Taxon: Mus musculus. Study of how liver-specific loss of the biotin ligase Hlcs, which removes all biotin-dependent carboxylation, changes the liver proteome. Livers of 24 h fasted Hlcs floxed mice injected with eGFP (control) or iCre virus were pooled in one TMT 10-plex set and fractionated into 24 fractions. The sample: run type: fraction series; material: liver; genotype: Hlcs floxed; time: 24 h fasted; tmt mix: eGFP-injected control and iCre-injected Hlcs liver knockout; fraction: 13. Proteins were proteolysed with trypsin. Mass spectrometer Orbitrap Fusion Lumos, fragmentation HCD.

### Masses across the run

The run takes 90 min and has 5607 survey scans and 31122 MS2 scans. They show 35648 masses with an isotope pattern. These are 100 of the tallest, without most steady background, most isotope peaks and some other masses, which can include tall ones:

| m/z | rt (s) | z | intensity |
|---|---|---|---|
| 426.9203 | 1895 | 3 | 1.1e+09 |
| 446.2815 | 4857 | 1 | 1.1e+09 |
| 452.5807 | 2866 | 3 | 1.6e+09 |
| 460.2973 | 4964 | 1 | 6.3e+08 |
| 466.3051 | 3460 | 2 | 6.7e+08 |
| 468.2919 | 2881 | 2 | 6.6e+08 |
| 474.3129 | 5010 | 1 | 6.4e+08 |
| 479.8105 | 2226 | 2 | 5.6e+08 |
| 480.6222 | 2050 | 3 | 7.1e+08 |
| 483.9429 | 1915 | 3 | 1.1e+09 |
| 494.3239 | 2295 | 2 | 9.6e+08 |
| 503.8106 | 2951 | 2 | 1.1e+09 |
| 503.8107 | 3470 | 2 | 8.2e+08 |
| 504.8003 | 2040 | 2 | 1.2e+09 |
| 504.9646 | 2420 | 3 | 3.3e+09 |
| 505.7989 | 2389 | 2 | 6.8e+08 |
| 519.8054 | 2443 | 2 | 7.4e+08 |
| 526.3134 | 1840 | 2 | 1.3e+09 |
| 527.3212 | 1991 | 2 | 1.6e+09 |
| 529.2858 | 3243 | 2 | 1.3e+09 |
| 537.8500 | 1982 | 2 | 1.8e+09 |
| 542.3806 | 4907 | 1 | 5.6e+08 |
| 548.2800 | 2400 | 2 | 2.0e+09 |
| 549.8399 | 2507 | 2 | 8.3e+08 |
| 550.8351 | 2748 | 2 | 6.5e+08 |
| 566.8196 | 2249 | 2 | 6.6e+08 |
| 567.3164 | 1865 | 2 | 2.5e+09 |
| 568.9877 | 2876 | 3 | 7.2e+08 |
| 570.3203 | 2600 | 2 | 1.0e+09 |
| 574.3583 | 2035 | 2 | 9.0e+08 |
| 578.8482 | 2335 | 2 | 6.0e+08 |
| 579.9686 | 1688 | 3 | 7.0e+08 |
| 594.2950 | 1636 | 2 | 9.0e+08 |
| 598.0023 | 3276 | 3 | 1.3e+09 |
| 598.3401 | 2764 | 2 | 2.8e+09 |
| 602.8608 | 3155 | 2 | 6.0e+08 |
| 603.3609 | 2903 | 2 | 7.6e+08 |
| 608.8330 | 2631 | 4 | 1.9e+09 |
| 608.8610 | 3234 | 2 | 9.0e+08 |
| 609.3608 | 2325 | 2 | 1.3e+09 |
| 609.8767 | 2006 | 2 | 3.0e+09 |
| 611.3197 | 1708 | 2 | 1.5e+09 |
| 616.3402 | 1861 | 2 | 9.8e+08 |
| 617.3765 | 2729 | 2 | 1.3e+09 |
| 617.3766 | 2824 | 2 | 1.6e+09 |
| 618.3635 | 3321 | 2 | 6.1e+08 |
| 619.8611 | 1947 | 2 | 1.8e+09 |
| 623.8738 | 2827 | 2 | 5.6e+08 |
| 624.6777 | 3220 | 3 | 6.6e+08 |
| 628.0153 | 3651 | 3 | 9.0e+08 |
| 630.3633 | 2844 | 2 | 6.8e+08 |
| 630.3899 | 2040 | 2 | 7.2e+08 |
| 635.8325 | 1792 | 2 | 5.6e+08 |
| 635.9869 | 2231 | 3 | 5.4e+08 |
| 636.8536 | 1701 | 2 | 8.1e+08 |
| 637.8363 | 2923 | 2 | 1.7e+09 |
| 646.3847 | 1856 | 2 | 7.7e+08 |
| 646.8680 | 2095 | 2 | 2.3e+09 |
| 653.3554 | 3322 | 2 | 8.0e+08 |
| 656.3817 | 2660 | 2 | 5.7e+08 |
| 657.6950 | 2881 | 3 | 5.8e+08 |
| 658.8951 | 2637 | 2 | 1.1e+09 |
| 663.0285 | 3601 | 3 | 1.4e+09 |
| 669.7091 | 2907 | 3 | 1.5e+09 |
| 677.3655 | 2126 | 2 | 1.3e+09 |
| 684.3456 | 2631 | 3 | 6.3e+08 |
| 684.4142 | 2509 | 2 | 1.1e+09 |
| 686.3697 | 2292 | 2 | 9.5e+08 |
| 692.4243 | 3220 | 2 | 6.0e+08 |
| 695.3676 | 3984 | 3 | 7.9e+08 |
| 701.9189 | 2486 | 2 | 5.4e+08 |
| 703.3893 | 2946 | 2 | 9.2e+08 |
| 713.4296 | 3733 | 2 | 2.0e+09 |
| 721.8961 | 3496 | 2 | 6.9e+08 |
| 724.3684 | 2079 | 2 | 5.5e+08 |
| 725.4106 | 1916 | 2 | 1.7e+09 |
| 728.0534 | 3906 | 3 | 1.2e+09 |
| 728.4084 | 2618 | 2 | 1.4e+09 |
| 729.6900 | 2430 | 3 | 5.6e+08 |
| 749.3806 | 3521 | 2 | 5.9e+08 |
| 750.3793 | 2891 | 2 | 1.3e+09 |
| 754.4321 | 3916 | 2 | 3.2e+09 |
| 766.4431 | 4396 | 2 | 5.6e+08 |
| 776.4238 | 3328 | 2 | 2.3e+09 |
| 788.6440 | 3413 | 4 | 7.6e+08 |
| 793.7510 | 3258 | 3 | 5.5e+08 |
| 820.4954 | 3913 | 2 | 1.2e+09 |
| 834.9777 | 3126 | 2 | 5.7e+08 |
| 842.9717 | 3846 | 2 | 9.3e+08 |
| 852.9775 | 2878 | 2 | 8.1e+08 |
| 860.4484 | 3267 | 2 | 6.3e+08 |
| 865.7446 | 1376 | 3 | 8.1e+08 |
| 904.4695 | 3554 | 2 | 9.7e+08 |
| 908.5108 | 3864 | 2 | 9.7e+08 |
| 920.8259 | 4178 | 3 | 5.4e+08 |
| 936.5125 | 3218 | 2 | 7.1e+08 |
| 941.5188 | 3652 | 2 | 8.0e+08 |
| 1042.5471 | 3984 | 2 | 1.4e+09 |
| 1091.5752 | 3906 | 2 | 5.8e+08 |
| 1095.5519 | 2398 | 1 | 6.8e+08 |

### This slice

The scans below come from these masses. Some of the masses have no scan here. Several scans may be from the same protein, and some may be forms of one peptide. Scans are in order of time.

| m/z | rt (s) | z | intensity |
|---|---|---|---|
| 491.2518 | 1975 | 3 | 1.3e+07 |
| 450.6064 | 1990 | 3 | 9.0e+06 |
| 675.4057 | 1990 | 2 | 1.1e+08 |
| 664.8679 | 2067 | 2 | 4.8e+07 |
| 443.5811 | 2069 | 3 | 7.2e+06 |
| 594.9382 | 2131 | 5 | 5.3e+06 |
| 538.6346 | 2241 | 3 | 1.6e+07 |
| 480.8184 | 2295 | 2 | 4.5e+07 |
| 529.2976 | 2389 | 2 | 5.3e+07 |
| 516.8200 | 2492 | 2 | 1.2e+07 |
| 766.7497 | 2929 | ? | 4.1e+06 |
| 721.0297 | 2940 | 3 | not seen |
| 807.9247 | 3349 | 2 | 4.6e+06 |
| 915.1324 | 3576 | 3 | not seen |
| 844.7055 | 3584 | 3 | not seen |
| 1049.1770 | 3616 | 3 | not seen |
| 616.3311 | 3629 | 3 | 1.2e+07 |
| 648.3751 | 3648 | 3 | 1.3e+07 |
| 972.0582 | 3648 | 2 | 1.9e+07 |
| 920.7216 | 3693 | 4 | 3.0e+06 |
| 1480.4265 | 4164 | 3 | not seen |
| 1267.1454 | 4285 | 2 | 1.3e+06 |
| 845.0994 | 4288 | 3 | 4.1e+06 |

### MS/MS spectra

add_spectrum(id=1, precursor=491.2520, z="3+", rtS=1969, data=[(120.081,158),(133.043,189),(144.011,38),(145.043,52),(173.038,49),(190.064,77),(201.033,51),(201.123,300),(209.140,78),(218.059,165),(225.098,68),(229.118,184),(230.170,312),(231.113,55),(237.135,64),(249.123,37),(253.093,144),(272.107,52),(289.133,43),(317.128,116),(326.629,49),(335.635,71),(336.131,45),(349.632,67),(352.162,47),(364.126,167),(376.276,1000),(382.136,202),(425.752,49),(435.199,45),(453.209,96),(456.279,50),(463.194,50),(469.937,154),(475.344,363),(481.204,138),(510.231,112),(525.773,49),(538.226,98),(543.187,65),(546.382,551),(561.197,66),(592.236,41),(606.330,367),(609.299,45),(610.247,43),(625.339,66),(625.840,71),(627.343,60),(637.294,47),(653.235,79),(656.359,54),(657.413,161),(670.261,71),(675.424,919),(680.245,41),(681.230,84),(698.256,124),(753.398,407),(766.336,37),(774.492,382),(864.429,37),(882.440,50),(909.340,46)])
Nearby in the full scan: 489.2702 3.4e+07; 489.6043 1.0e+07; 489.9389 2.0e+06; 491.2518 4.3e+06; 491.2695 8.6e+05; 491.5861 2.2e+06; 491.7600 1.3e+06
Peak assignments: 376.276 y(1) | 475.344 y(2) | 546.382 y(3) | 675.424 y(4) | 774.492 y(5) | 456.279 y(6)^2+ | 656.359 y(10)^2+ | 218.059 b(2) | 317.128 b(3) | 561.197 b(5) | 698.256 b(6) | 349.632 b(6)^2+ | 657.413 y(4)-18 | 543.187 b(5)-18 | 680.245 b(6)-18 | 133.043 a(1) | 190.064 a(2) | 289.133 a(3) | 670.261 a(6) | 201.123 int. VE-28 | 209.140 int. HV-28 | 225.098 int. DH-28 | 229.118 int. VE | 237.135 int. HV | 253.093 int. DH | 352.162 int. DHV | 364.126 int. EDH-18 | 382.136 int. EDH | 481.204 int. VEDH | 230.170 whole tag
Leading candidate: C[Carbamidomethyl]GVEDHVEAVK[TMT6plex]
Est. probability: 99%
Other contenders: none in contention
From: Alanyl-tRNA editing protein Aarsd1 (Aarsd1, Q3THG9)

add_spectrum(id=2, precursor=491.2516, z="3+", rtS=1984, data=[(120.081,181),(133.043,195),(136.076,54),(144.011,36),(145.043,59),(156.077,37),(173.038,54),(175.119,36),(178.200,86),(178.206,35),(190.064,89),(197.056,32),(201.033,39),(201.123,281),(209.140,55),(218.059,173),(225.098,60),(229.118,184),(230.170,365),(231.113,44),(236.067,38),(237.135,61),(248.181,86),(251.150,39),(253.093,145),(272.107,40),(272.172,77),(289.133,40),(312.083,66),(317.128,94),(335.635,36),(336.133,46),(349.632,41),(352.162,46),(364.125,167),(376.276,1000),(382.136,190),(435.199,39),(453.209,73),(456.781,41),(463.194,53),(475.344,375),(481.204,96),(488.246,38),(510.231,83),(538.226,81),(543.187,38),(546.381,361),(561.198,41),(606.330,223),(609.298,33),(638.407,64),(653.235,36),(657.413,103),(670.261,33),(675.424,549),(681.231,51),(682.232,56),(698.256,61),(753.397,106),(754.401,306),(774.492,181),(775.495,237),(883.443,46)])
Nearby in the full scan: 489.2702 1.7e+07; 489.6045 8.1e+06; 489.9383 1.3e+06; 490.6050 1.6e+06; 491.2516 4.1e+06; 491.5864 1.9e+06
Same precursor as scan 1 and at about the same time. The peaks in common include that scan's b(5), b(6), b(6)^2+, y(1), y(2), y(3), y(4) and y(5).
Peak assignments: 376.276 y(1) | 475.344 y(2) | 546.381 y(3) | 675.424 y(4) | 774.492 y(5) | 218.059 b(2) | 317.128 b(3) | 561.198 b(5) | 698.256 b(6) | 349.632 b(6)^2+ | 657.413 y(4)-18 | 543.187 b(5)-18 | 133.043 a(1) | 190.064 a(2) | 289.133 a(3) | 670.261 a(6) | 201.123 int. VE-28 | 209.140 int. HV-28 | 225.098 int. DH-28 | 229.118 int. VE | 237.135 int. HV | 253.093 int. DH | 352.162 int. DHV | 364.125 int. EDH-18 | 382.136 int. EDH | 481.204 int. VEDH | 230.170 whole tag
Leading candidate: C[Carbamidomethyl]GVEDHVEAVK[TMT6plex]
Est. probability: 99%
Other contenders: none in contention
From: Alanyl-tRNA editing protein Aarsd1 (Aarsd1, Q3THG9)

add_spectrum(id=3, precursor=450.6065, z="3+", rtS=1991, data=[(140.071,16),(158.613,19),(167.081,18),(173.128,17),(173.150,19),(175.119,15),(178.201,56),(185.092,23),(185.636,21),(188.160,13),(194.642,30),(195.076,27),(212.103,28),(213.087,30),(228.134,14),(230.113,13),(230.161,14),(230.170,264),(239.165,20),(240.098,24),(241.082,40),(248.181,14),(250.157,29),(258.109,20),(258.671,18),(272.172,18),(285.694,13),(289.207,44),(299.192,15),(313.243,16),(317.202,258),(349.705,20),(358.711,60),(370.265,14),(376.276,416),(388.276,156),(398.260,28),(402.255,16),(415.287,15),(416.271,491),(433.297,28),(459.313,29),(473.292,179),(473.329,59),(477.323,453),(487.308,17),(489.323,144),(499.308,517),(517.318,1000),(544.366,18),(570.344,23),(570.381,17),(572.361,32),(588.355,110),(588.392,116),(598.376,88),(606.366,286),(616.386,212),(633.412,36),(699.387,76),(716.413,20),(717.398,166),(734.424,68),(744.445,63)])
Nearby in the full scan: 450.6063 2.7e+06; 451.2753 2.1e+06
Peak assignments: 376.276 y(1) | 477.323 y(2) | 239.165 y(2)^2+ | 606.366 y(3) | 734.424 y(4) | 317.202 b(1) | 416.271 b(2) | 517.318 b(3) | 616.386 b(4) | 744.445 b(5) | 459.313 y(2)-18 | 230.161 y(2)-18^2+ | 588.355 y(3)-18 | 716.413 y(4)-18 | 717.398 y(4)-17 | 358.711 y(4)-18^2+ | 398.260 b(2)-18 | 499.308 b(3)-18 | 598.376 b(4)-18 | 289.207 a(1) | 388.276 a(2) | 489.323 a(3) | 588.392 a(4) | 228.134 int. VQ | 230.113 int. QE-28 | 240.098 int. QE-18 | 258.109 int. QE | 230.170 whole tag
Leading candidate: [TMT6plex]-SVTVQETK[TMT6plex]
Est. probability: 99%
Other contenders: none in contention
From: Kininogen-1 (Kng1, O08677)

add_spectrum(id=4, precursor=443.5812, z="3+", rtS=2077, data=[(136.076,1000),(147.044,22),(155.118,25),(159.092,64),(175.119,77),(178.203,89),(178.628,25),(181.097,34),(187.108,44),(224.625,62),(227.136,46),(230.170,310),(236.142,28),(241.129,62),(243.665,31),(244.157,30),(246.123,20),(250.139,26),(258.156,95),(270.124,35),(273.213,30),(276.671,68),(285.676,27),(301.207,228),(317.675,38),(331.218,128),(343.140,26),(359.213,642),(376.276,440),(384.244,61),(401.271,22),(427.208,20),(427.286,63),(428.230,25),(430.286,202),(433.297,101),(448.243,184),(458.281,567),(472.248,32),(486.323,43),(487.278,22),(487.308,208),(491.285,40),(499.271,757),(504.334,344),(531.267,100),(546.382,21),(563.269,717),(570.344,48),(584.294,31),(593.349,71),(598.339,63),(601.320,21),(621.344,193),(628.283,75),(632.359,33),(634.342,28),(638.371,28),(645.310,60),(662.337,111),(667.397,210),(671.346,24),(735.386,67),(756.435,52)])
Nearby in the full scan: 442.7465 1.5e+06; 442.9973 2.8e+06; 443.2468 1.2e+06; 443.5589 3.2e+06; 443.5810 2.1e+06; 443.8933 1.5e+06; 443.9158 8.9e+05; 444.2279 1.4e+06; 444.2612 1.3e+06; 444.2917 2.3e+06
Peak assignments: 376.276 y(1) | 504.334 y(2) | 667.397 y(3) | 301.207 b(1) | 448.243 b(2) | 563.269 b(3) | 662.337 b(4) | 486.323 y(2)-18 | 487.308 y(2)-17 | 244.157 y(2)-17^2+ | 384.244 b(2)-64 | 499.271 b(3)-64 | 598.339 b(4)-64 | 273.213 a(1) | 634.342 a(4) | 136.076 immonium Y | 230.170 whole tag
Leading candidate: [TMT6plex]-AM[Oxidation]DVYQK[TMT6plex]
Est. probability: 99%
Other contenders: none in contention
From: Stress-induced-phosphoprotein 1 (Stip1, Q60864)

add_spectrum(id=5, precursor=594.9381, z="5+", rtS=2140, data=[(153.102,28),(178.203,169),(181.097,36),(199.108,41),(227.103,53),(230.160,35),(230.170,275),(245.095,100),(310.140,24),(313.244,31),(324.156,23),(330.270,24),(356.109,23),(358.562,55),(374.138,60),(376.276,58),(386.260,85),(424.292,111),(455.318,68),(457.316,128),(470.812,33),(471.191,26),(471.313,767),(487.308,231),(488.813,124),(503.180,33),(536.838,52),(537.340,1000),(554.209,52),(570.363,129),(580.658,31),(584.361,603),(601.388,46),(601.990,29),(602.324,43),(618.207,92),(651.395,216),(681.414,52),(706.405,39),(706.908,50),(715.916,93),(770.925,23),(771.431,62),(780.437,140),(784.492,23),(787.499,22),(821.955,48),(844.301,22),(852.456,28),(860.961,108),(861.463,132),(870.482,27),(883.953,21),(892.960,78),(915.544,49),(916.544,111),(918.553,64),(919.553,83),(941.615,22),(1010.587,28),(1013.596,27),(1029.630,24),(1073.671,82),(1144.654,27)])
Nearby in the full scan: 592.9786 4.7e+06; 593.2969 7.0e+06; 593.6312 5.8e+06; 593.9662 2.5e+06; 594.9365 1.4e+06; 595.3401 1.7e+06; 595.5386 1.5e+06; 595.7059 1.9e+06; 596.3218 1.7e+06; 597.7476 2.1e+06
Peak assignments: 376.276 y(1) | 424.292 y(3)^2+ | 488.813 y(4)^2+ | 1073.671 y(5) | 537.340 y(5)^2+ | 358.562 y(5)^3+ | 651.395 y(7)^2+ | 715.916 y(8)^2+ | 780.437 y(9)^2+ | 601.990 y(11)^3+ | 487.308 b(2) | 584.361 b(3) | 941.615 b(4) | 471.313 b(4)^2+ | 706.405 b(8)^2+ | 770.925 b(9)^2+ | 892.960 b(11)^2+ | 706.908 y(8)-18^2+ | 771.431 y(9)-18^2+ | 883.953 b(11)-18^2+ | 330.270 a(1) | 199.108 int. EP-28 | 227.103 int. EP | 245.095 int. PM[Oxidation] | 324.156 int. PEP | 374.138 int. EPM[Oxidation] | 455.318 int. PK[TMT6plex] | 471.191 int. PEPM[Oxidation] | 503.180 int. EPM[Oxidation]E | 618.207 int. PM[Oxidation]EED | 681.414 int. EPK[TMT6plex]P | 230.170 whole tag | 602.324 y(11)^3+ 13C
Leading candidate: K[TMT6plex]EPK[TMT6plex]PEPM[Oxidation]EEDLPENK[TMT6plex]K[TMT6plex]
Est. probability: 85%
Other contenders: none in contention
From: Stress-induced-phosphoprotein 1 (Stip1, Q60864)

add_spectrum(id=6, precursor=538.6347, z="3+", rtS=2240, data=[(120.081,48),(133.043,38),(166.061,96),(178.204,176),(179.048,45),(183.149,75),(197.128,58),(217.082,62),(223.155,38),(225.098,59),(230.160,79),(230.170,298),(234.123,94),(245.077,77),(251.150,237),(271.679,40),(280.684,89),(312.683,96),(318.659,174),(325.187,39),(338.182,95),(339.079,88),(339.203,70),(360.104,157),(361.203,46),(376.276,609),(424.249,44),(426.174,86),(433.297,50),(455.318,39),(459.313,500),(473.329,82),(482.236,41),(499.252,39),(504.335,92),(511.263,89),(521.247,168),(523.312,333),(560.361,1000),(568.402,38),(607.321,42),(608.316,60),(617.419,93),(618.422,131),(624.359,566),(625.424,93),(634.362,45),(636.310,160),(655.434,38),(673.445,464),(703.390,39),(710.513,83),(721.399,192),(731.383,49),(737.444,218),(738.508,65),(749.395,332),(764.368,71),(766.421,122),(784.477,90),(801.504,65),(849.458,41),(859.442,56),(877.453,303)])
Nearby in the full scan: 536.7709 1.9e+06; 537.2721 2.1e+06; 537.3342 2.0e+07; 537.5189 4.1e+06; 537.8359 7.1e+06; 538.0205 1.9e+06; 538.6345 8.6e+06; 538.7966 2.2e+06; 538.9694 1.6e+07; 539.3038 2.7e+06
Peak assignments: 376.276 y(1) | 523.312 y(2) | 624.359 y(3) | 312.683 y(3)^2+ | 737.444 y(4) | 251.150 b(2) | 338.182 b(3) | 482.236 b(5) | 636.310 b(7) | 318.659 b(7)^2+ | 749.395 b(8) | 877.453 b(9) | 459.313 y(2)-64 | 560.361 y(3)-64 | 280.684 y(3)-64^2+ | 673.445 y(4)-64 | 801.504 y(5)-64 | 424.249 y(5)-18^2+ | 521.247 b(6)-18 | 731.383 b(8)-18 | 859.442 b(9)-18 | 223.155 a(2) | 608.316 a(7) | 721.399 a(8) | 849.458 a(9) | 325.187 int. GGPL | 339.203 int. PLQ | 230.170 whole tag
Leading candidate: IHSSGGPLQITM[Oxidation]K[TMT6plex]
Est. probability: 99%
Other contenders: none in contention
From: Phosphopantothenate--cysteine ligase (Ppcs, Q8VDG5)

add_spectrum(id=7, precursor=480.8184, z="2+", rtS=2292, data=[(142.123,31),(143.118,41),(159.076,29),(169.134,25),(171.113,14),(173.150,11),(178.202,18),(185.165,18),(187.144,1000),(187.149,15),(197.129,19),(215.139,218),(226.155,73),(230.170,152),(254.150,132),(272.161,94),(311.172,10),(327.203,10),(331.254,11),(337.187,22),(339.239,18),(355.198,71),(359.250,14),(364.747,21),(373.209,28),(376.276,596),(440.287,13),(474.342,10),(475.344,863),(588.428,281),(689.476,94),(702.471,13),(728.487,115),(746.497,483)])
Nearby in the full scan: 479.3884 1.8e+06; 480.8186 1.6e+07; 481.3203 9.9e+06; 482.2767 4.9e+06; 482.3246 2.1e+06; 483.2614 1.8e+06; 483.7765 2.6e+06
Peak assignments: 376.276 y(1) | 475.344 y(2) | 588.428 y(3) | 689.476 y(4) | 746.497 y(5) | 215.139 b(2) | 272.161 b(3) | 373.209 b(4) | 359.250 y(1)-17 | 728.487 y(5)-18 | 364.747 y(5)-18^2+ | 197.129 b(2)-18 | 254.150 b(3)-18 | 355.198 b(4)-18 | 187.144 a(2) | 143.118 int. LG-28 | 159.076 int. GT | 171.113 int. LG | 230.170 whole tag
Leading candidate: TLGTIVK[TMT6plex]
Est. probability: 98%
Other contenders: none in contention
From: Complement factor H (Cfh, P06909)

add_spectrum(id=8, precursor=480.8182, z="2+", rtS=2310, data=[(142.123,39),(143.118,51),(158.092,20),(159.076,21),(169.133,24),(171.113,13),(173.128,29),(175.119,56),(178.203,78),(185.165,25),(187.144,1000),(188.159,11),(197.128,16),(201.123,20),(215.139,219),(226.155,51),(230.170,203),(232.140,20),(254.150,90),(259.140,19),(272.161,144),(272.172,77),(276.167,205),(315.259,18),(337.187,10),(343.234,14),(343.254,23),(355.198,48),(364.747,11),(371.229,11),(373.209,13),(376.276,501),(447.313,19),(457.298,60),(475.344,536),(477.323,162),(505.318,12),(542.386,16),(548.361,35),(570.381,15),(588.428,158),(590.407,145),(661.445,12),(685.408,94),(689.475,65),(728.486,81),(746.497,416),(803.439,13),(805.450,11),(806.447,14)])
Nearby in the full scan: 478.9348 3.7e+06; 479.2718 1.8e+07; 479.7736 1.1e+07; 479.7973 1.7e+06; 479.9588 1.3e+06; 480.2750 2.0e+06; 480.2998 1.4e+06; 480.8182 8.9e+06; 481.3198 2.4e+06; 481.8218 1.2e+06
Same precursor as scan 7 and at about the same time. Shared peaks include scan 7's b(2), b(3), b(4), y(1), y(2), y(3), y(4) and y(5).
Peak assignments: 376.276 y(1) | 475.344 y(2) | 588.428 y(3) | 689.475 y(4) | 746.497 y(5) | 215.139 b(2) | 272.161 b(3) | 373.209 b(4) | 728.486 y(5)-18 | 364.747 y(5)-18^2+ | 197.128 b(2)-18 | 254.150 b(3)-18 | 355.198 b(4)-18 | 187.144 a(2) | 143.118 int. LG-28 | 159.076 int. GT | 171.113 int. LG | 371.229 int. GTIV | 230.170 whole tag
Leading candidate: TLGTIVK[TMT6plex]
Est. probability: 98%
Other contenders: none in contention
From: Complement factor H (Cfh, P06909)

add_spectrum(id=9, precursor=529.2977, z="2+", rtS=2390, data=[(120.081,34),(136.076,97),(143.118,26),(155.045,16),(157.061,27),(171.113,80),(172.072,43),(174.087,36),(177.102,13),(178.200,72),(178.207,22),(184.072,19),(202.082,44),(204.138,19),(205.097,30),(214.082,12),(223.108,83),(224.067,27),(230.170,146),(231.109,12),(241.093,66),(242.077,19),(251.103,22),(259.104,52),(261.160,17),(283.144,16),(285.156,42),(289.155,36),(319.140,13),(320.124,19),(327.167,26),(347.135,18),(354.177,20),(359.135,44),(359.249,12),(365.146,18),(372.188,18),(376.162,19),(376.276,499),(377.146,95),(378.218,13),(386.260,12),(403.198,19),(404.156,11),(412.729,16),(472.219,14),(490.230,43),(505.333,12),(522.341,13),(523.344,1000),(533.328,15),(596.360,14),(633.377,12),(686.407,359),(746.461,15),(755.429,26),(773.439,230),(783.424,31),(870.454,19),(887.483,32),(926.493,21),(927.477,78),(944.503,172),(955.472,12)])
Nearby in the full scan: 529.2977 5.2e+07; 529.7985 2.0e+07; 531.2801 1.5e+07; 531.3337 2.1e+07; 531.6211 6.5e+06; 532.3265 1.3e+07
Peak assignments: 376.276 y(1) | 523.344 y(2) | 686.407 y(3) | 773.439 y(4) | 887.483 y(5) | 944.503 y(6) | 171.113 b(2) | 285.156 b(3) | 372.188 b(4) | 359.249 y(1)-17 | 505.333 y(2)-18 | 755.429 y(4)-18 | 378.218 y(4)-18^2+ | 870.454 y(5)-17 | 926.493 y(6)-18 | 927.477 y(6)-17 | 354.177 b(4)-18 | 143.118 a(2) | 172.072 int. GN | 174.087 int. NS-28 | 184.072 int. NS-18 | 202.082 int. NS | 223.108 int. SY-28 | 241.093 int. GNS-18 | 251.103 int. SY | 259.104 int. GNS | 347.135 int. NSY-18 | 365.146 int. NSY | 120.081 immonium F | 136.076 immonium Y | 230.170 whole tag
Leading candidate: IGNSYFK[TMT6plex]
Est. probability: 99%
Other contenders: none in contention
From: Stress-induced-phosphoprotein 1 (Stip1, Q60864)

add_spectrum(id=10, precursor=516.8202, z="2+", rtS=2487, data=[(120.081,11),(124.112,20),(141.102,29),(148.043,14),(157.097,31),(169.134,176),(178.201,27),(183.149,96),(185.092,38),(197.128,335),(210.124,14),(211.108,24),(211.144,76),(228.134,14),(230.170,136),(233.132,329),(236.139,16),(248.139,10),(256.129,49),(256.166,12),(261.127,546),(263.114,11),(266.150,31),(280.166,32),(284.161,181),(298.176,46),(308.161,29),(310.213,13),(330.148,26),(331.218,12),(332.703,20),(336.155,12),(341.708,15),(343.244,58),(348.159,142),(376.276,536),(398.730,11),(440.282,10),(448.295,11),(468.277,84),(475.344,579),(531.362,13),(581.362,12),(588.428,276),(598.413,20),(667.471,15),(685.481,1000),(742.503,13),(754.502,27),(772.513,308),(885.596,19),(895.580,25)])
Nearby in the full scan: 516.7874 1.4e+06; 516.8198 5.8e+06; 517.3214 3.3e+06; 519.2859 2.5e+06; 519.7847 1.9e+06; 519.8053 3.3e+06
Peak assignments: 376.276 y(1) | 475.344 y(2) | 588.428 y(3) | 685.481 y(4) | 343.244 y(4)^2+ | 772.513 y(5) | 885.596 y(6) | 261.127 b(2) | 348.159 b(3) | 667.471 y(4)-18 | 754.502 y(5)-18 | 197.128 b(2)-64 | 284.161 b(3)-64 | 330.148 b(3)-18 | 233.132 a(2) | 157.097 int. SP-28 | 183.149 int. PL-28 | 185.092 int. SP | 211.144 int. PL | 280.166 int. LSP-18 | 298.176 int. LSP | 310.213 int. PLV | 230.170 whole tag
Leading candidate: M[Oxidation]LSPLVK[TMT6plex]
Est. probability: 99%
Other contenders: none in contention
From: Phosphopantothenate--cysteine ligase (Ppcs, Q8VDG5)

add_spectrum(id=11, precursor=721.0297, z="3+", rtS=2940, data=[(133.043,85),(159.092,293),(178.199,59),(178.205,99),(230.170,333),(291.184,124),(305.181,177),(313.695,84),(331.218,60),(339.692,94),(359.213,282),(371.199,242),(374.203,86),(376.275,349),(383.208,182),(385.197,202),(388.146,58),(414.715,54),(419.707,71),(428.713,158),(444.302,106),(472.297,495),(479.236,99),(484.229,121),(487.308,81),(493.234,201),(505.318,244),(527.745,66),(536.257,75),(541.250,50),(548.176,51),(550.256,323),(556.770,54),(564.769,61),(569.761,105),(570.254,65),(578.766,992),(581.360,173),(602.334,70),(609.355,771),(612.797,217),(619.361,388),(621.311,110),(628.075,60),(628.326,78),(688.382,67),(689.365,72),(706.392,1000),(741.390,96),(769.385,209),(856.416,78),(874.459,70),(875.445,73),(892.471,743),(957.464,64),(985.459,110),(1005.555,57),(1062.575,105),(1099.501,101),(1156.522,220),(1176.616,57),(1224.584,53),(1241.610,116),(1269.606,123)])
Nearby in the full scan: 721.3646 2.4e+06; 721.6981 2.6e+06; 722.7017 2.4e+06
Peak assignments: 376.275 y(1) | 505.318 y(2) | 619.361 y(3) | 706.392 y(4) | 892.471 y(5) | 1005.555 y(6) | 1062.575 y(7) | 1176.616 y(8) | 359.213 b(1) | 472.297 b(2) | 609.355 b(3) | 305.181 b(3)^2+ | 769.385 b(4) | 385.197 b(4)^2+ | 856.416 b(5) | 428.713 b(5)^2+ | 985.459 b(6) | 493.234 b(6)^2+ | 1099.501 b(7) | 550.256 b(7)^2+ | 1156.522 b(8) | 578.766 b(8)^2+ | 1269.606 b(9) | 487.308 y(2)-18 | 602.334 y(3)-17 | 688.382 y(4)-18 | 689.365 y(4)-17 | 874.459 y(5)-18 | 875.445 y(5)-17 | 419.707 b(5)-18^2+ | 484.229 b(6)-18^2+ | 541.250 b(7)-18^2+ | 569.761 b(8)-18^2+ | 570.254 b(8)-17^2+ | 331.218 a(1) | 444.302 a(2) | 581.360 a(3) | 741.390 a(4) | 957.464 a(6) | 1241.610 a(9) | 388.146 int. SENG | 133.043 immonium C(cam) | 159.092 immonium W | 230.170 whole tag
Leading candidate: [TMT6plex]-EIHC[Carbamidomethyl]SENGLWSNEK[TMT6plex]
Est. probability: 99%
Other contenders: none in contention
From: Complement factor H (Cfh, P06909)

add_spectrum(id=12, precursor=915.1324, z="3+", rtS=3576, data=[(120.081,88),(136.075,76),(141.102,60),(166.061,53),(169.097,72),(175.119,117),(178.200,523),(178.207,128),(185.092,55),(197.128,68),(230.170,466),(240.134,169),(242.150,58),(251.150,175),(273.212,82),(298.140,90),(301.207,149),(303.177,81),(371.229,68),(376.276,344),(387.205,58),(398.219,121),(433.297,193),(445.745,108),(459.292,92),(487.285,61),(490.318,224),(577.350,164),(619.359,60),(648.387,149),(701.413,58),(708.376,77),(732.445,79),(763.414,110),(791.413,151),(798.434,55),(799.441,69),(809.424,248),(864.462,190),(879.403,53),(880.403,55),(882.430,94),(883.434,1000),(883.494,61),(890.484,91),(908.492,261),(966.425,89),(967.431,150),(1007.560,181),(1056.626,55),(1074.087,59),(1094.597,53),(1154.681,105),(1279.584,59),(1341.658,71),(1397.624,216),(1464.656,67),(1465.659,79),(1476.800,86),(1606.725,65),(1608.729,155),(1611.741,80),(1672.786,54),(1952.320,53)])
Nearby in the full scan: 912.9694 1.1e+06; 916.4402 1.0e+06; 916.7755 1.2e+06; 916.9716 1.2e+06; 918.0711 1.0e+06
Peak assignments: 376.276 y(1) | 433.297 y(2) | 490.318 y(3) | 577.350 y(4) | 648.387 y(5) | 763.414 y(6) | 864.462 y(7) | 708.376 b(4) | 809.424 b(5) | 908.492 b(6) | 1007.560 b(7) | 1094.597 b(8) | 1341.658 b(10) | 791.413 b(5)-18 | 890.484 b(6)-18 | 298.140 int. PAE | 120.081 immonium F | 230.170 whole tag
Leading candidate: [TMT6plex]-EFTTTVVSC[Carbamidomethyl]SPAELQTDASGGK[TMT6plex]
Est. probability: 99%
Other contenders: none in contention
From: Alanyl-tRNA editing protein Aarsd1 (Aarsd1, Q3THG9)

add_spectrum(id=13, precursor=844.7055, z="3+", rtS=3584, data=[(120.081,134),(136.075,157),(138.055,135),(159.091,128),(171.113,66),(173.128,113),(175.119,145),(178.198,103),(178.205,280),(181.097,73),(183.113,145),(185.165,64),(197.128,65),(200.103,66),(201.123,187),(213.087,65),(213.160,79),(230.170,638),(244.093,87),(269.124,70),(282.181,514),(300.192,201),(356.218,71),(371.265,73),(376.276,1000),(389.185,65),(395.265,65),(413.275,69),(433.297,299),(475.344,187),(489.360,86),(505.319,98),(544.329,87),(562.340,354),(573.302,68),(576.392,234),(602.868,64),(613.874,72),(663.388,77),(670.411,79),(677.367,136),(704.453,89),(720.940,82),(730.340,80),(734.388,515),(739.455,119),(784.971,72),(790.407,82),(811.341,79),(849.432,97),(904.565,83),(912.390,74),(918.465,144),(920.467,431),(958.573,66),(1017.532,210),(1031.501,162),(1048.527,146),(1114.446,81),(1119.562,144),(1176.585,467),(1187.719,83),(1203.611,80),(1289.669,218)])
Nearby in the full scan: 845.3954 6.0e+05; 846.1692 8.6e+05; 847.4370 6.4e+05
Peak assignments: 175.119 y(1) | 811.341 y(6) | 912.390 y(7) | 1114.446 y(9) | 849.432 b(6) | 136.075 immonium Y | 159.091 immonium W | 230.170 whole tag
Leading candidate: [TMT6plex]-GSITC[Carbamidomethyl]TYYGWSDTPSC[Carbamidomethyl]YER
Est. probability: 90%
Other contenders: none in contention
From: Complement factor H (Cfh, P06909)

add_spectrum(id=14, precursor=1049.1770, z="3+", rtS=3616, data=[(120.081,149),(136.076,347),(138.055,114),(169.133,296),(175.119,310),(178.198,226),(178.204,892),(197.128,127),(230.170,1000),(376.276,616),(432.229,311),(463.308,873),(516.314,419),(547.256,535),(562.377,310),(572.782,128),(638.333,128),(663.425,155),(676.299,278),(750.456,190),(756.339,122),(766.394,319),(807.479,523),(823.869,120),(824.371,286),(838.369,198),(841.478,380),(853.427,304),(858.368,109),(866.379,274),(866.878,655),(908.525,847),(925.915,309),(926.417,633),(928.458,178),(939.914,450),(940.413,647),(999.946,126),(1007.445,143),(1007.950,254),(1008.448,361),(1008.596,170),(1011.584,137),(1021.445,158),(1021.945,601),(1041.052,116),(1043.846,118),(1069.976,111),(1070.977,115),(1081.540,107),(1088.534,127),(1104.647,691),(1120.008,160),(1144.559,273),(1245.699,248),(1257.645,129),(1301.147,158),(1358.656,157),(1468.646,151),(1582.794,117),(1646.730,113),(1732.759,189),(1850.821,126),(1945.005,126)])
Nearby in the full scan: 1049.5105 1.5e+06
Peak assignments: 376.276 y(1) | 463.308 y(2) | 562.377 y(3) | 663.425 y(4) | 750.456 y(5) | 807.479 y(6) | 908.525 y(7) | 1104.647 y(9) | 432.229 b(2) | 547.256 b(3) | 676.299 b(4) | 756.339 b(10)^2+ | 866.379 b(12)^2+ | 939.914 b(13)^2+ | 1021.445 b(14)^2+ | 1069.976 b(15)^2+ | 928.458 b(6)-17 | 120.081 immonium F | 136.076 immonium Y | 230.170 whole tag | 940.413 b(13)^2+ 13C
Leading candidate: [TMT6plex]-SDDEIRYEC[Carbamidomethyl]NYGFYPVTGSTVSK[TMT6plex]
Est. probability: 99%
Other contenders: none in contention
From: Complement factor H (Cfh, P06909)

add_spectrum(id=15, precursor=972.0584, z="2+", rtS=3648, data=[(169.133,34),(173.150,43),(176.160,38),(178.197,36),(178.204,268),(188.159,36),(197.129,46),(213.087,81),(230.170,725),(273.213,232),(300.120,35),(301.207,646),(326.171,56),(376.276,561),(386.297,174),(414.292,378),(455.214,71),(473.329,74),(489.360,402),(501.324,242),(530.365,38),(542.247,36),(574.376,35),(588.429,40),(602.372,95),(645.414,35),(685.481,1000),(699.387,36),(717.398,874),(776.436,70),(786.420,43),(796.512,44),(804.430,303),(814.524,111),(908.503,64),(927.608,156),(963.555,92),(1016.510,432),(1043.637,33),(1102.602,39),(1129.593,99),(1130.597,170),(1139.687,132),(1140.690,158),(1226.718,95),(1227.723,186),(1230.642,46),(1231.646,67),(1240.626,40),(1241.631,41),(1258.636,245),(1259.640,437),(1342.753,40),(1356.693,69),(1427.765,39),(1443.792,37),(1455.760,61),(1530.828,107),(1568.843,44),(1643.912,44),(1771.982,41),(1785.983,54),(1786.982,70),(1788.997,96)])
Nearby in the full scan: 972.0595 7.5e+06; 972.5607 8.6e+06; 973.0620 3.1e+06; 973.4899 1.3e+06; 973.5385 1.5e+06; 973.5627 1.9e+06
Peak assignments: 376.276 y(1) | 489.360 y(2) | 588.429 y(3) | 685.481 y(4) | 814.524 y(5) | 927.608 y(6) | 1139.687 y(8) | 1226.718 y(9) | 301.207 b(1) | 414.292 b(2) | 501.324 b(3) | 602.372 b(4) | 717.398 b(5) | 804.430 b(6) | 1016.510 b(8) | 1129.593 b(9) | 1258.636 b(10) | 796.512 y(5)-18 | 699.387 b(5)-18 | 786.420 b(6)-18 | 1240.626 b(10)-18 | 273.213 a(1) | 386.297 a(2) | 473.329 a(3) | 574.376 a(4) | 776.436 a(6) | 1230.642 a(10) | 963.555 precursor-17^2+ | 169.133 int. PV-28 | 197.129 int. PV | 213.087 int. PD | 300.120 int. DSP | 326.171 int. PDL | 455.214 int. PDLE | 230.170 whole tag | 1140.690 y(8) 13C | 1231.646 a(10) 13C | 1241.631 b(10)-18 13C
Leading candidate: [TMT6plex]-AISTDSPDLEPVLK[TMT6plex]
Est. probability: 99%
Other contenders: none in contention
From: Kininogen-1 (Kng1, O08677)

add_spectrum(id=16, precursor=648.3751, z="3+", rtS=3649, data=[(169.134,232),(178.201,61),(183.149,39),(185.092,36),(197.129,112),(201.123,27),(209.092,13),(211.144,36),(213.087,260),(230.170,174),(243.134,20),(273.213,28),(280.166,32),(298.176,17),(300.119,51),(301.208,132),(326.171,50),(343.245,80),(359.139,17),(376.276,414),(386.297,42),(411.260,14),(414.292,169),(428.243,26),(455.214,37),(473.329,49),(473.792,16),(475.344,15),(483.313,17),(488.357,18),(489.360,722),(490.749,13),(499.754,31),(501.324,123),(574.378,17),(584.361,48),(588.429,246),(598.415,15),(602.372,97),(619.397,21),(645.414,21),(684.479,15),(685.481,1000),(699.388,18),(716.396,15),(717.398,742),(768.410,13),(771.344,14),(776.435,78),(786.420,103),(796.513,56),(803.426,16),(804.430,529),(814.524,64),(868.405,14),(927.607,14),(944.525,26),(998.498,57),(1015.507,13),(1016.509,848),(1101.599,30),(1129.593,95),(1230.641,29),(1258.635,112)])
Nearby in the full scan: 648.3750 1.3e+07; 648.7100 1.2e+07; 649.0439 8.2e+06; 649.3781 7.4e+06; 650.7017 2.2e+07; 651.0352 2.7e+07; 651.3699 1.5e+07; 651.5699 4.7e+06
Same neutral mass as scan 15, in a different charge state and at about the same time. The peaks in common include scan 15's b(9), b(10), y(1), y(2), y(3), y(4), y(5) and y(6).
Peak assignments: 376.276 y(1) | 489.360 y(2) | 588.429 y(3) | 685.481 y(4) | 343.245 y(4)^2+ | 814.524 y(5) | 927.607 y(6) | 301.208 b(1) | 414.292 b(2) | 501.324 b(3) | 602.372 b(4) | 717.398 b(5) | 804.430 b(6) | 1016.509 b(8) | 1129.593 b(9) | 1258.635 b(10) | 796.513 y(5)-18 | 483.313 b(3)-18 | 584.361 b(4)-18 | 699.388 b(5)-18 | 786.420 b(6)-18 | 998.498 b(8)-18 | 273.213 a(1) | 386.297 a(2) | 473.329 a(3) | 574.378 a(4) | 776.435 a(6) | 1101.599 a(9) | 1230.641 a(10) | 169.134 int. PV-28 | 185.092 int. SP | 197.129 int. PV | 201.123 int. IS | 213.087 int. PD | 243.134 int. LE | 300.119 int. DSP | 326.171 int. PDL | 455.214 int. PDLE | 230.170 whole tag
Leading candidate: [TMT6plex]-AISTDSPDLEPVLK[TMT6plex]
Est. probability: 99%
Other contenders: none in contention
From: Kininogen-1 (Kng1, O08677)

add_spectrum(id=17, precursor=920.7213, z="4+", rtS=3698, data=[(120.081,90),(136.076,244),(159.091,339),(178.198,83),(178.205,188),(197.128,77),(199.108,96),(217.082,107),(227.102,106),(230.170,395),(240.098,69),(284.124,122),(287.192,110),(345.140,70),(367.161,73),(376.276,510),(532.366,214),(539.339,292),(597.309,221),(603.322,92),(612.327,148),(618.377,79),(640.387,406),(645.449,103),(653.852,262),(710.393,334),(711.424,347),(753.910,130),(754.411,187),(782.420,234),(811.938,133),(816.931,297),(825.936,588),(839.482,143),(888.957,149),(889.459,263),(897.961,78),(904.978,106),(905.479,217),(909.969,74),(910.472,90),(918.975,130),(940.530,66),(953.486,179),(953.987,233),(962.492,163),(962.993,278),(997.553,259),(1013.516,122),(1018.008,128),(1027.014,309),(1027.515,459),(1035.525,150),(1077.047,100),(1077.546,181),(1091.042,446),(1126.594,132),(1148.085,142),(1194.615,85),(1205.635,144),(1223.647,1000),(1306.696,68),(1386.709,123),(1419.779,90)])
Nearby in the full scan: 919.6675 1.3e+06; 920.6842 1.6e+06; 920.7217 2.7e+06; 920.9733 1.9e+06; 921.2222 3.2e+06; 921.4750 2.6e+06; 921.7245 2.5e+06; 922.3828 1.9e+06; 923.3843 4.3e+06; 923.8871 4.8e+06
Peak assignments: 376.276 y(1) | 539.339 y(2) | 640.387 y(3) | 711.424 y(4) | 839.482 y(5) | 940.530 y(6) | 997.553 y(7) | 1126.594 y(8) | 1223.647 y(9) | 612.327 y(9)^2+ | 1386.709 y(10) | 287.192 b(1) | 597.309 b(9)^2+ | 1306.696 b(10) | 653.852 b(10)^2+ | 1419.779 b(11) | 710.393 b(11)^2+ | 753.910 b(12)^2+ | 782.420 b(13)^2+ | 825.936 b(14)^2+ | 918.975 b(15)^2+ | 962.492 b(16)^2+ | 1027.014 b(17)^2+ | 1091.042 b(18)^2+ | 1205.635 y(9)-18 | 603.322 y(9)-18^2+ | 816.931 b(14)-18^2+ | 909.969 b(15)-18^2+ | 953.486 b(16)-18^2+ | 953.987 b(16)-17^2+ | 1018.008 b(17)-18^2+ | 199.108 int. PE-28 | 217.082 int. SE | 227.102 int. PE | 284.124 int. PEG | 345.140 int. SEQ | 136.076 immonium Y | 159.091 immonium W | 230.170 whole tag | 754.411 b(12)^2+ 13C | 910.472 b(15)-18^2+ 13C | 962.993 b(16)^2+ 13C | 1027.515 b(17)^2+ 13C
Leading candidate: [TMT6plex]-GPPPRENSEILSGSWSEQLYPEGTQATYK[TMT6plex]
Est. probability: 99%
Other contenders: none in contention
From: Complement factor H (Cfh, P06909)

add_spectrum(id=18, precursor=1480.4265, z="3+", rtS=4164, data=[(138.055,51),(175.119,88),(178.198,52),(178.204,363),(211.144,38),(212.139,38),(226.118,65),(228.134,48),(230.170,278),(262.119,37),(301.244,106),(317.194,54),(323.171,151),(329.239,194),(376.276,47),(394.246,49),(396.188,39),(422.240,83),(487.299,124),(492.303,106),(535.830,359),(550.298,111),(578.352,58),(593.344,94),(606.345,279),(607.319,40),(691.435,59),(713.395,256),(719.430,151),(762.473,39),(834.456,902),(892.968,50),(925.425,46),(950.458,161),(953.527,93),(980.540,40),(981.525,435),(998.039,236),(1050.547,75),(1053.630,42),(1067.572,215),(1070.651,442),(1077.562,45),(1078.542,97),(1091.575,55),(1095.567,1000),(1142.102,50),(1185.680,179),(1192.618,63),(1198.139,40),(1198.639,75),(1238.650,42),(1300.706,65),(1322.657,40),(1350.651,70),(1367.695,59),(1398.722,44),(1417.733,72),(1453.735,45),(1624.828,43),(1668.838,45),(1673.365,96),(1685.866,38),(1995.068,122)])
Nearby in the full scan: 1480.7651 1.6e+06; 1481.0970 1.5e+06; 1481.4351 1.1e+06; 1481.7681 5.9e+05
Peak assignments: 175.119 y(1) | 317.194 y(3) | 487.299 y(5) | 713.395 y(7) | 1070.651 y(8) | 535.830 y(8)^2+ | 1185.680 y(9) | 593.344 y(9)^2+ | 1300.706 y(10) | 1685.866 y(13) | 892.968 y(14)^2+ | 1995.068 y(16) | 998.039 y(16)^2+ | 1198.139 y(20)^2+ | 329.239 b(1) | 492.303 b(2) | 606.345 b(3) | 719.430 b(4) | 834.456 b(5) | 981.525 b(6) | 1095.567 b(7) | 1192.618 b(8) | 1417.733 b(10) | 1053.630 y(8)-17 | 1668.838 y(13)-17 | 1453.735 y(25)-17^2+ | 1077.562 b(7)-18 | 1078.542 b(7)-17 | 301.244 a(1) | 578.352 a(3) | 691.435 a(4) | 953.527 a(6) | 1067.572 a(7) | 211.144 int. PL | 226.118 int. PQ | 228.134 int. NL | 262.119 int. FN | 323.171 int. PPQ | 422.240 int. PPQV | 550.298 int. PPQVQ | 607.319 int. PPQVQG | 230.170 whole tag | 1198.639 y(20)^2+ 13C
Leading candidate: [TMT6plex]-VYNLDFNPPQVQGIDDITGEPLVQQEDDK[TMT6plex]PEAVAAR
Est. probability: 99%
Other contenders: none in contention
From: Adenylate kinase 4, mitochondrial (Ak4, Q9WUR9)

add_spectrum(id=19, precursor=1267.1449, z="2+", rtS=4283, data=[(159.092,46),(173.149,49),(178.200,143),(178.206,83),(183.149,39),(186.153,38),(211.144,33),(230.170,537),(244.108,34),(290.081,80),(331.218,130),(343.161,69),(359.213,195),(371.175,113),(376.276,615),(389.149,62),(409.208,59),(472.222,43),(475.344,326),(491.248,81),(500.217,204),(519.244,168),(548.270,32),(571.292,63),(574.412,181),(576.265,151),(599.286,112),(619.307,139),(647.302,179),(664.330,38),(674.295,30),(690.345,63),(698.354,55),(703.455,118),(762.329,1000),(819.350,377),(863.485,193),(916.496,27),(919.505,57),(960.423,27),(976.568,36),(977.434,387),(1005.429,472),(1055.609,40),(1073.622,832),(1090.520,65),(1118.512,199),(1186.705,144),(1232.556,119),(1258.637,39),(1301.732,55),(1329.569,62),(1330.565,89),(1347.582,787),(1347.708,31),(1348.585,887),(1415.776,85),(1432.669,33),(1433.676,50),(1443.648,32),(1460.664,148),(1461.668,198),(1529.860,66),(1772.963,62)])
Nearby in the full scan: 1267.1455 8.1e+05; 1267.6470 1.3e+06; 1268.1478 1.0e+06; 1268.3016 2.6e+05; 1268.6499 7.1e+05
Peak assignments: 376.276 y(1) | 475.344 y(2) | 574.412 y(3) | 703.455 y(4) | 863.485 y(5) | 976.568 y(6) | 1073.622 y(7) | 1186.705 y(8) | 1301.732 y(9) | 1415.776 y(10) | 359.213 b(1) | 519.244 b(2) | 576.265 b(3) | 647.302 b(4) | 762.329 b(5) | 819.350 b(6) | 1005.429 b(7) | 1118.512 b(8) | 1232.556 b(9) | 1347.582 b(10) | 1460.664 b(11) | 1055.609 y(7)-18 | 1329.569 b(10)-18 | 1330.565 b(10)-17 | 1443.648 b(11)-17 | 331.218 a(1) | 491.248 a(2) | 548.270 a(3) | 619.307 a(4) | 977.434 a(7) | 1090.520 a(8) | 1432.669 a(11) | 1258.637 precursor-17^2+ | 183.149 int. IP-28 | 211.144 int. IP | 244.108 int. GW | 290.081 int. C[Carbamidomethyl]E | 343.161 int. IND | 371.175 int. PLC[Carbamidomethyl] | 389.149 int. C[Carbamidomethyl]EV | 472.222 int. DGWI | 500.217 int. PLC[Carbamidomethyl]E | 599.286 int. PLC[Carbamidomethyl]EV | 698.354 int. PLC[Carbamidomethyl]EVV | 159.092 immonium W | 230.170 whole tag | 1348.585 b(10) 13C | 1433.676 a(11) 13C | 1461.668 b(11) 13C
Leading candidate: [TMT6plex]-EC[Carbamidomethyl]GADGWINDIPLC[Carbamidomethyl]EVVK[TMT6plex]
Est. probability: 99%
Other contenders: none in contention
From: Complement factor H (Cfh, P06909)

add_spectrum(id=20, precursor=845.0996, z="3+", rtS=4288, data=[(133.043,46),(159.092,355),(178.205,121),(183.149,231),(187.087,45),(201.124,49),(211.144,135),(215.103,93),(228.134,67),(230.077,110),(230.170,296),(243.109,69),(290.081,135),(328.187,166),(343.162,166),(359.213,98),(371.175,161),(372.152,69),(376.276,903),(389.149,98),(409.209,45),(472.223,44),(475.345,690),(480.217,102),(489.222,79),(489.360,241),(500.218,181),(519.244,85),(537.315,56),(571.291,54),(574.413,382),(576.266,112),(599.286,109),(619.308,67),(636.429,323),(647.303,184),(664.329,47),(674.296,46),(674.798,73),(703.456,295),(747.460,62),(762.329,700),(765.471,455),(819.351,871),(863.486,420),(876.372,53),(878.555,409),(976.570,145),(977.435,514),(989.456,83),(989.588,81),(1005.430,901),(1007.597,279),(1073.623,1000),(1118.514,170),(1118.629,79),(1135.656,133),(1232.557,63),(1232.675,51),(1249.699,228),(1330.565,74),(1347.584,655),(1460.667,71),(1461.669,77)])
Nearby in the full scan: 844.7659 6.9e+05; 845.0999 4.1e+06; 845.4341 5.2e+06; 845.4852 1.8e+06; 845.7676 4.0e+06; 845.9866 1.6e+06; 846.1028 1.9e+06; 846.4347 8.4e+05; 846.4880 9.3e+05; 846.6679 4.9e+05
Same neutral mass as scan 19, in a different charge state and at about the same time. Recurring here: scan 19's b(11), y(1), y(2), y(3), y(4), y(5), y(6) and y(7).
Peak assignments: 376.276 y(1) | 475.345 y(2) | 574.413 y(3) | 703.456 y(4) | 863.486 y(5) | 976.570 y(6) | 1073.623 y(7) | 537.315 y(7)^2+ | 359.213 b(1) | 519.244 b(2) | 576.266 b(3) | 647.303 b(4) | 762.329 b(5) | 819.351 b(6) | 1005.430 b(7) | 1118.514 b(8) | 1232.557 b(9) | 1347.584 b(10) | 1460.667 b(11) | 1330.565 b(10)-17 | 619.308 a(4) | 977.435 a(7) | 183.149 int. IP-28 | 211.144 int. IP | 228.134 int. IN | 230.077 int. ND | 290.081 int. C[Carbamidomethyl]E | 328.187 int. EVV | 343.162 int. IND | 371.175 int. PLC[Carbamidomethyl] | 389.149 int. C[Carbamidomethyl]EV | 472.223 int. DGWI | 500.218 int. PLC[Carbamidomethyl]E | 599.286 int. PLC[Carbamidomethyl]EV | 133.043 immonium C(cam) | 159.092 immonium W | 230.170 whole tag | 1461.669 b(11) 13C
Leading candidate: [TMT6plex]-EC[Carbamidomethyl]GADGWINDIPLC[Carbamidomethyl]EVVK[TMT6plex]
Est. probability: 99%
Other contenders: none in contention
From: Complement factor H (Cfh, P06909)

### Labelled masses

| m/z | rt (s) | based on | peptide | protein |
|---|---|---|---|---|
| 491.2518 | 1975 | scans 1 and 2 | C[Carbamidomethyl]GVEDHVEAVK[TMT6plex] | Aarsd1 |
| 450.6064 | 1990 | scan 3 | [TMT6plex]-SVTVQETK[TMT6plex] | Kng1 |
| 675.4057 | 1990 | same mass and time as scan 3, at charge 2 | [TMT6plex]-SVTVQETK[TMT6plex] | Kng1 |
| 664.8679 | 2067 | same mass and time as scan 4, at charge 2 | [TMT6plex]-AM[Oxidation]DVYQK[TMT6plex] | Stip1 |
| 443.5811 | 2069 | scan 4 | [TMT6plex]-AM[Oxidation]DVYQK[TMT6plex] | Stip1 |
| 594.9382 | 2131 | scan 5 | K[TMT6plex]EPK[TMT6plex]PEPM[Oxidation]EEDLPENK[TMT6plex]K[TMT6plex] | Stip1 |
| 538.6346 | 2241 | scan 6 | IHSSGGPLQITM[Oxidation]K[TMT6plex] | Ppcs |
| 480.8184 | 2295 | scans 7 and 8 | TLGTIVK[TMT6plex] | Cfh |
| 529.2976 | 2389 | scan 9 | IGNSYFK[TMT6plex] | Stip1 |
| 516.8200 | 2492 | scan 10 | M[Oxidation]LSPLVK[TMT6plex] | Ppcs |
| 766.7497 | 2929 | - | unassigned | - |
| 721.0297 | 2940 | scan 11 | [TMT6plex]-EIHC[Carbamidomethyl]SENGLWSNEK[TMT6plex] | Cfh |
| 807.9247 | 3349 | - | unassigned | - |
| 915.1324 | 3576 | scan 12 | [TMT6plex]-EFTTTVVSC[Carbamidomethyl]SPAELQTDASGGK[TMT6plex] | Aarsd1 |
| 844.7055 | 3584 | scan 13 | [TMT6plex]-GSITC[Carbamidomethyl]TYYGWSDTPSC[Carbamidomethyl]YER | Cfh |
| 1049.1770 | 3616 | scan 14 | [TMT6plex]-SDDEIRYEC[Carbamidomethyl]NYGFYPVTGSTVSK[TMT6plex] | Cfh |
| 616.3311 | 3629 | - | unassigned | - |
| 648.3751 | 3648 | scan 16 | [TMT6plex]-AISTDSPDLEPVLK[TMT6plex] | Kng1 |
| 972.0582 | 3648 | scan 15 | [TMT6plex]-AISTDSPDLEPVLK[TMT6plex] | Kng1 |
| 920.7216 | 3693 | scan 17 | [TMT6plex]-GPPPRENSEILSGSWSEQLYPEGTQATYK[TMT6plex] | Cfh |
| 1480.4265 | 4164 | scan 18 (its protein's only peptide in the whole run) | [TMT6plex]-VYNLDFNPPQVQGIDDITGEPLVQQEDDK[TMT6plex]PEAVAAR | Ak4 (rests on one peptide) |
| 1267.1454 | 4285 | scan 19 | [TMT6plex]-EC[Carbamidomethyl]GADGWINDIPLC[Carbamidomethyl]EVVK[TMT6plex] | Cfh |
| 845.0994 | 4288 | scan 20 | [TMT6plex]-EC[Carbamidomethyl]GADGWINDIPLC[Carbamidomethyl]EVVK[TMT6plex] | Cfh |

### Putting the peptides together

- Scans 1, 2 and 12: 2 peptides of Alanyl-tRNA editing protein Aarsd1 (Aarsd1, Q3THG9). These scans cover residues 13-34 and 266-276 of its 412 residues.
- Scans 3, 15 and 16: 2 peptides of Kininogen-1 (Kng1, O08677). These scans cover residues 147-160 and 389-396 of its 661 residues.
- Scans 4, 5 and 9: 3 peptides of Stress-induced-phosphoprotein 1 (Stip1, Q60864). These scans cover residues 207-223, 306-312 and 447-453 of its 543 residues.
- Scans 6 and 10: 2 peptides of Phosphopantothenate--cysteine ligase (Ppcs, Q8VDG5). These scans cover residues 196-208 and 213-219 of its 311 residues.
- Scans 7, 8, 11, 13, 14, 17, 19 and 20: 6 peptides of Complement factor H (Cfh, P06909). These scans cover residues 23-51, 58-64, 128-145, 189-202, 286-308 and 549-567 of its 1234 residues.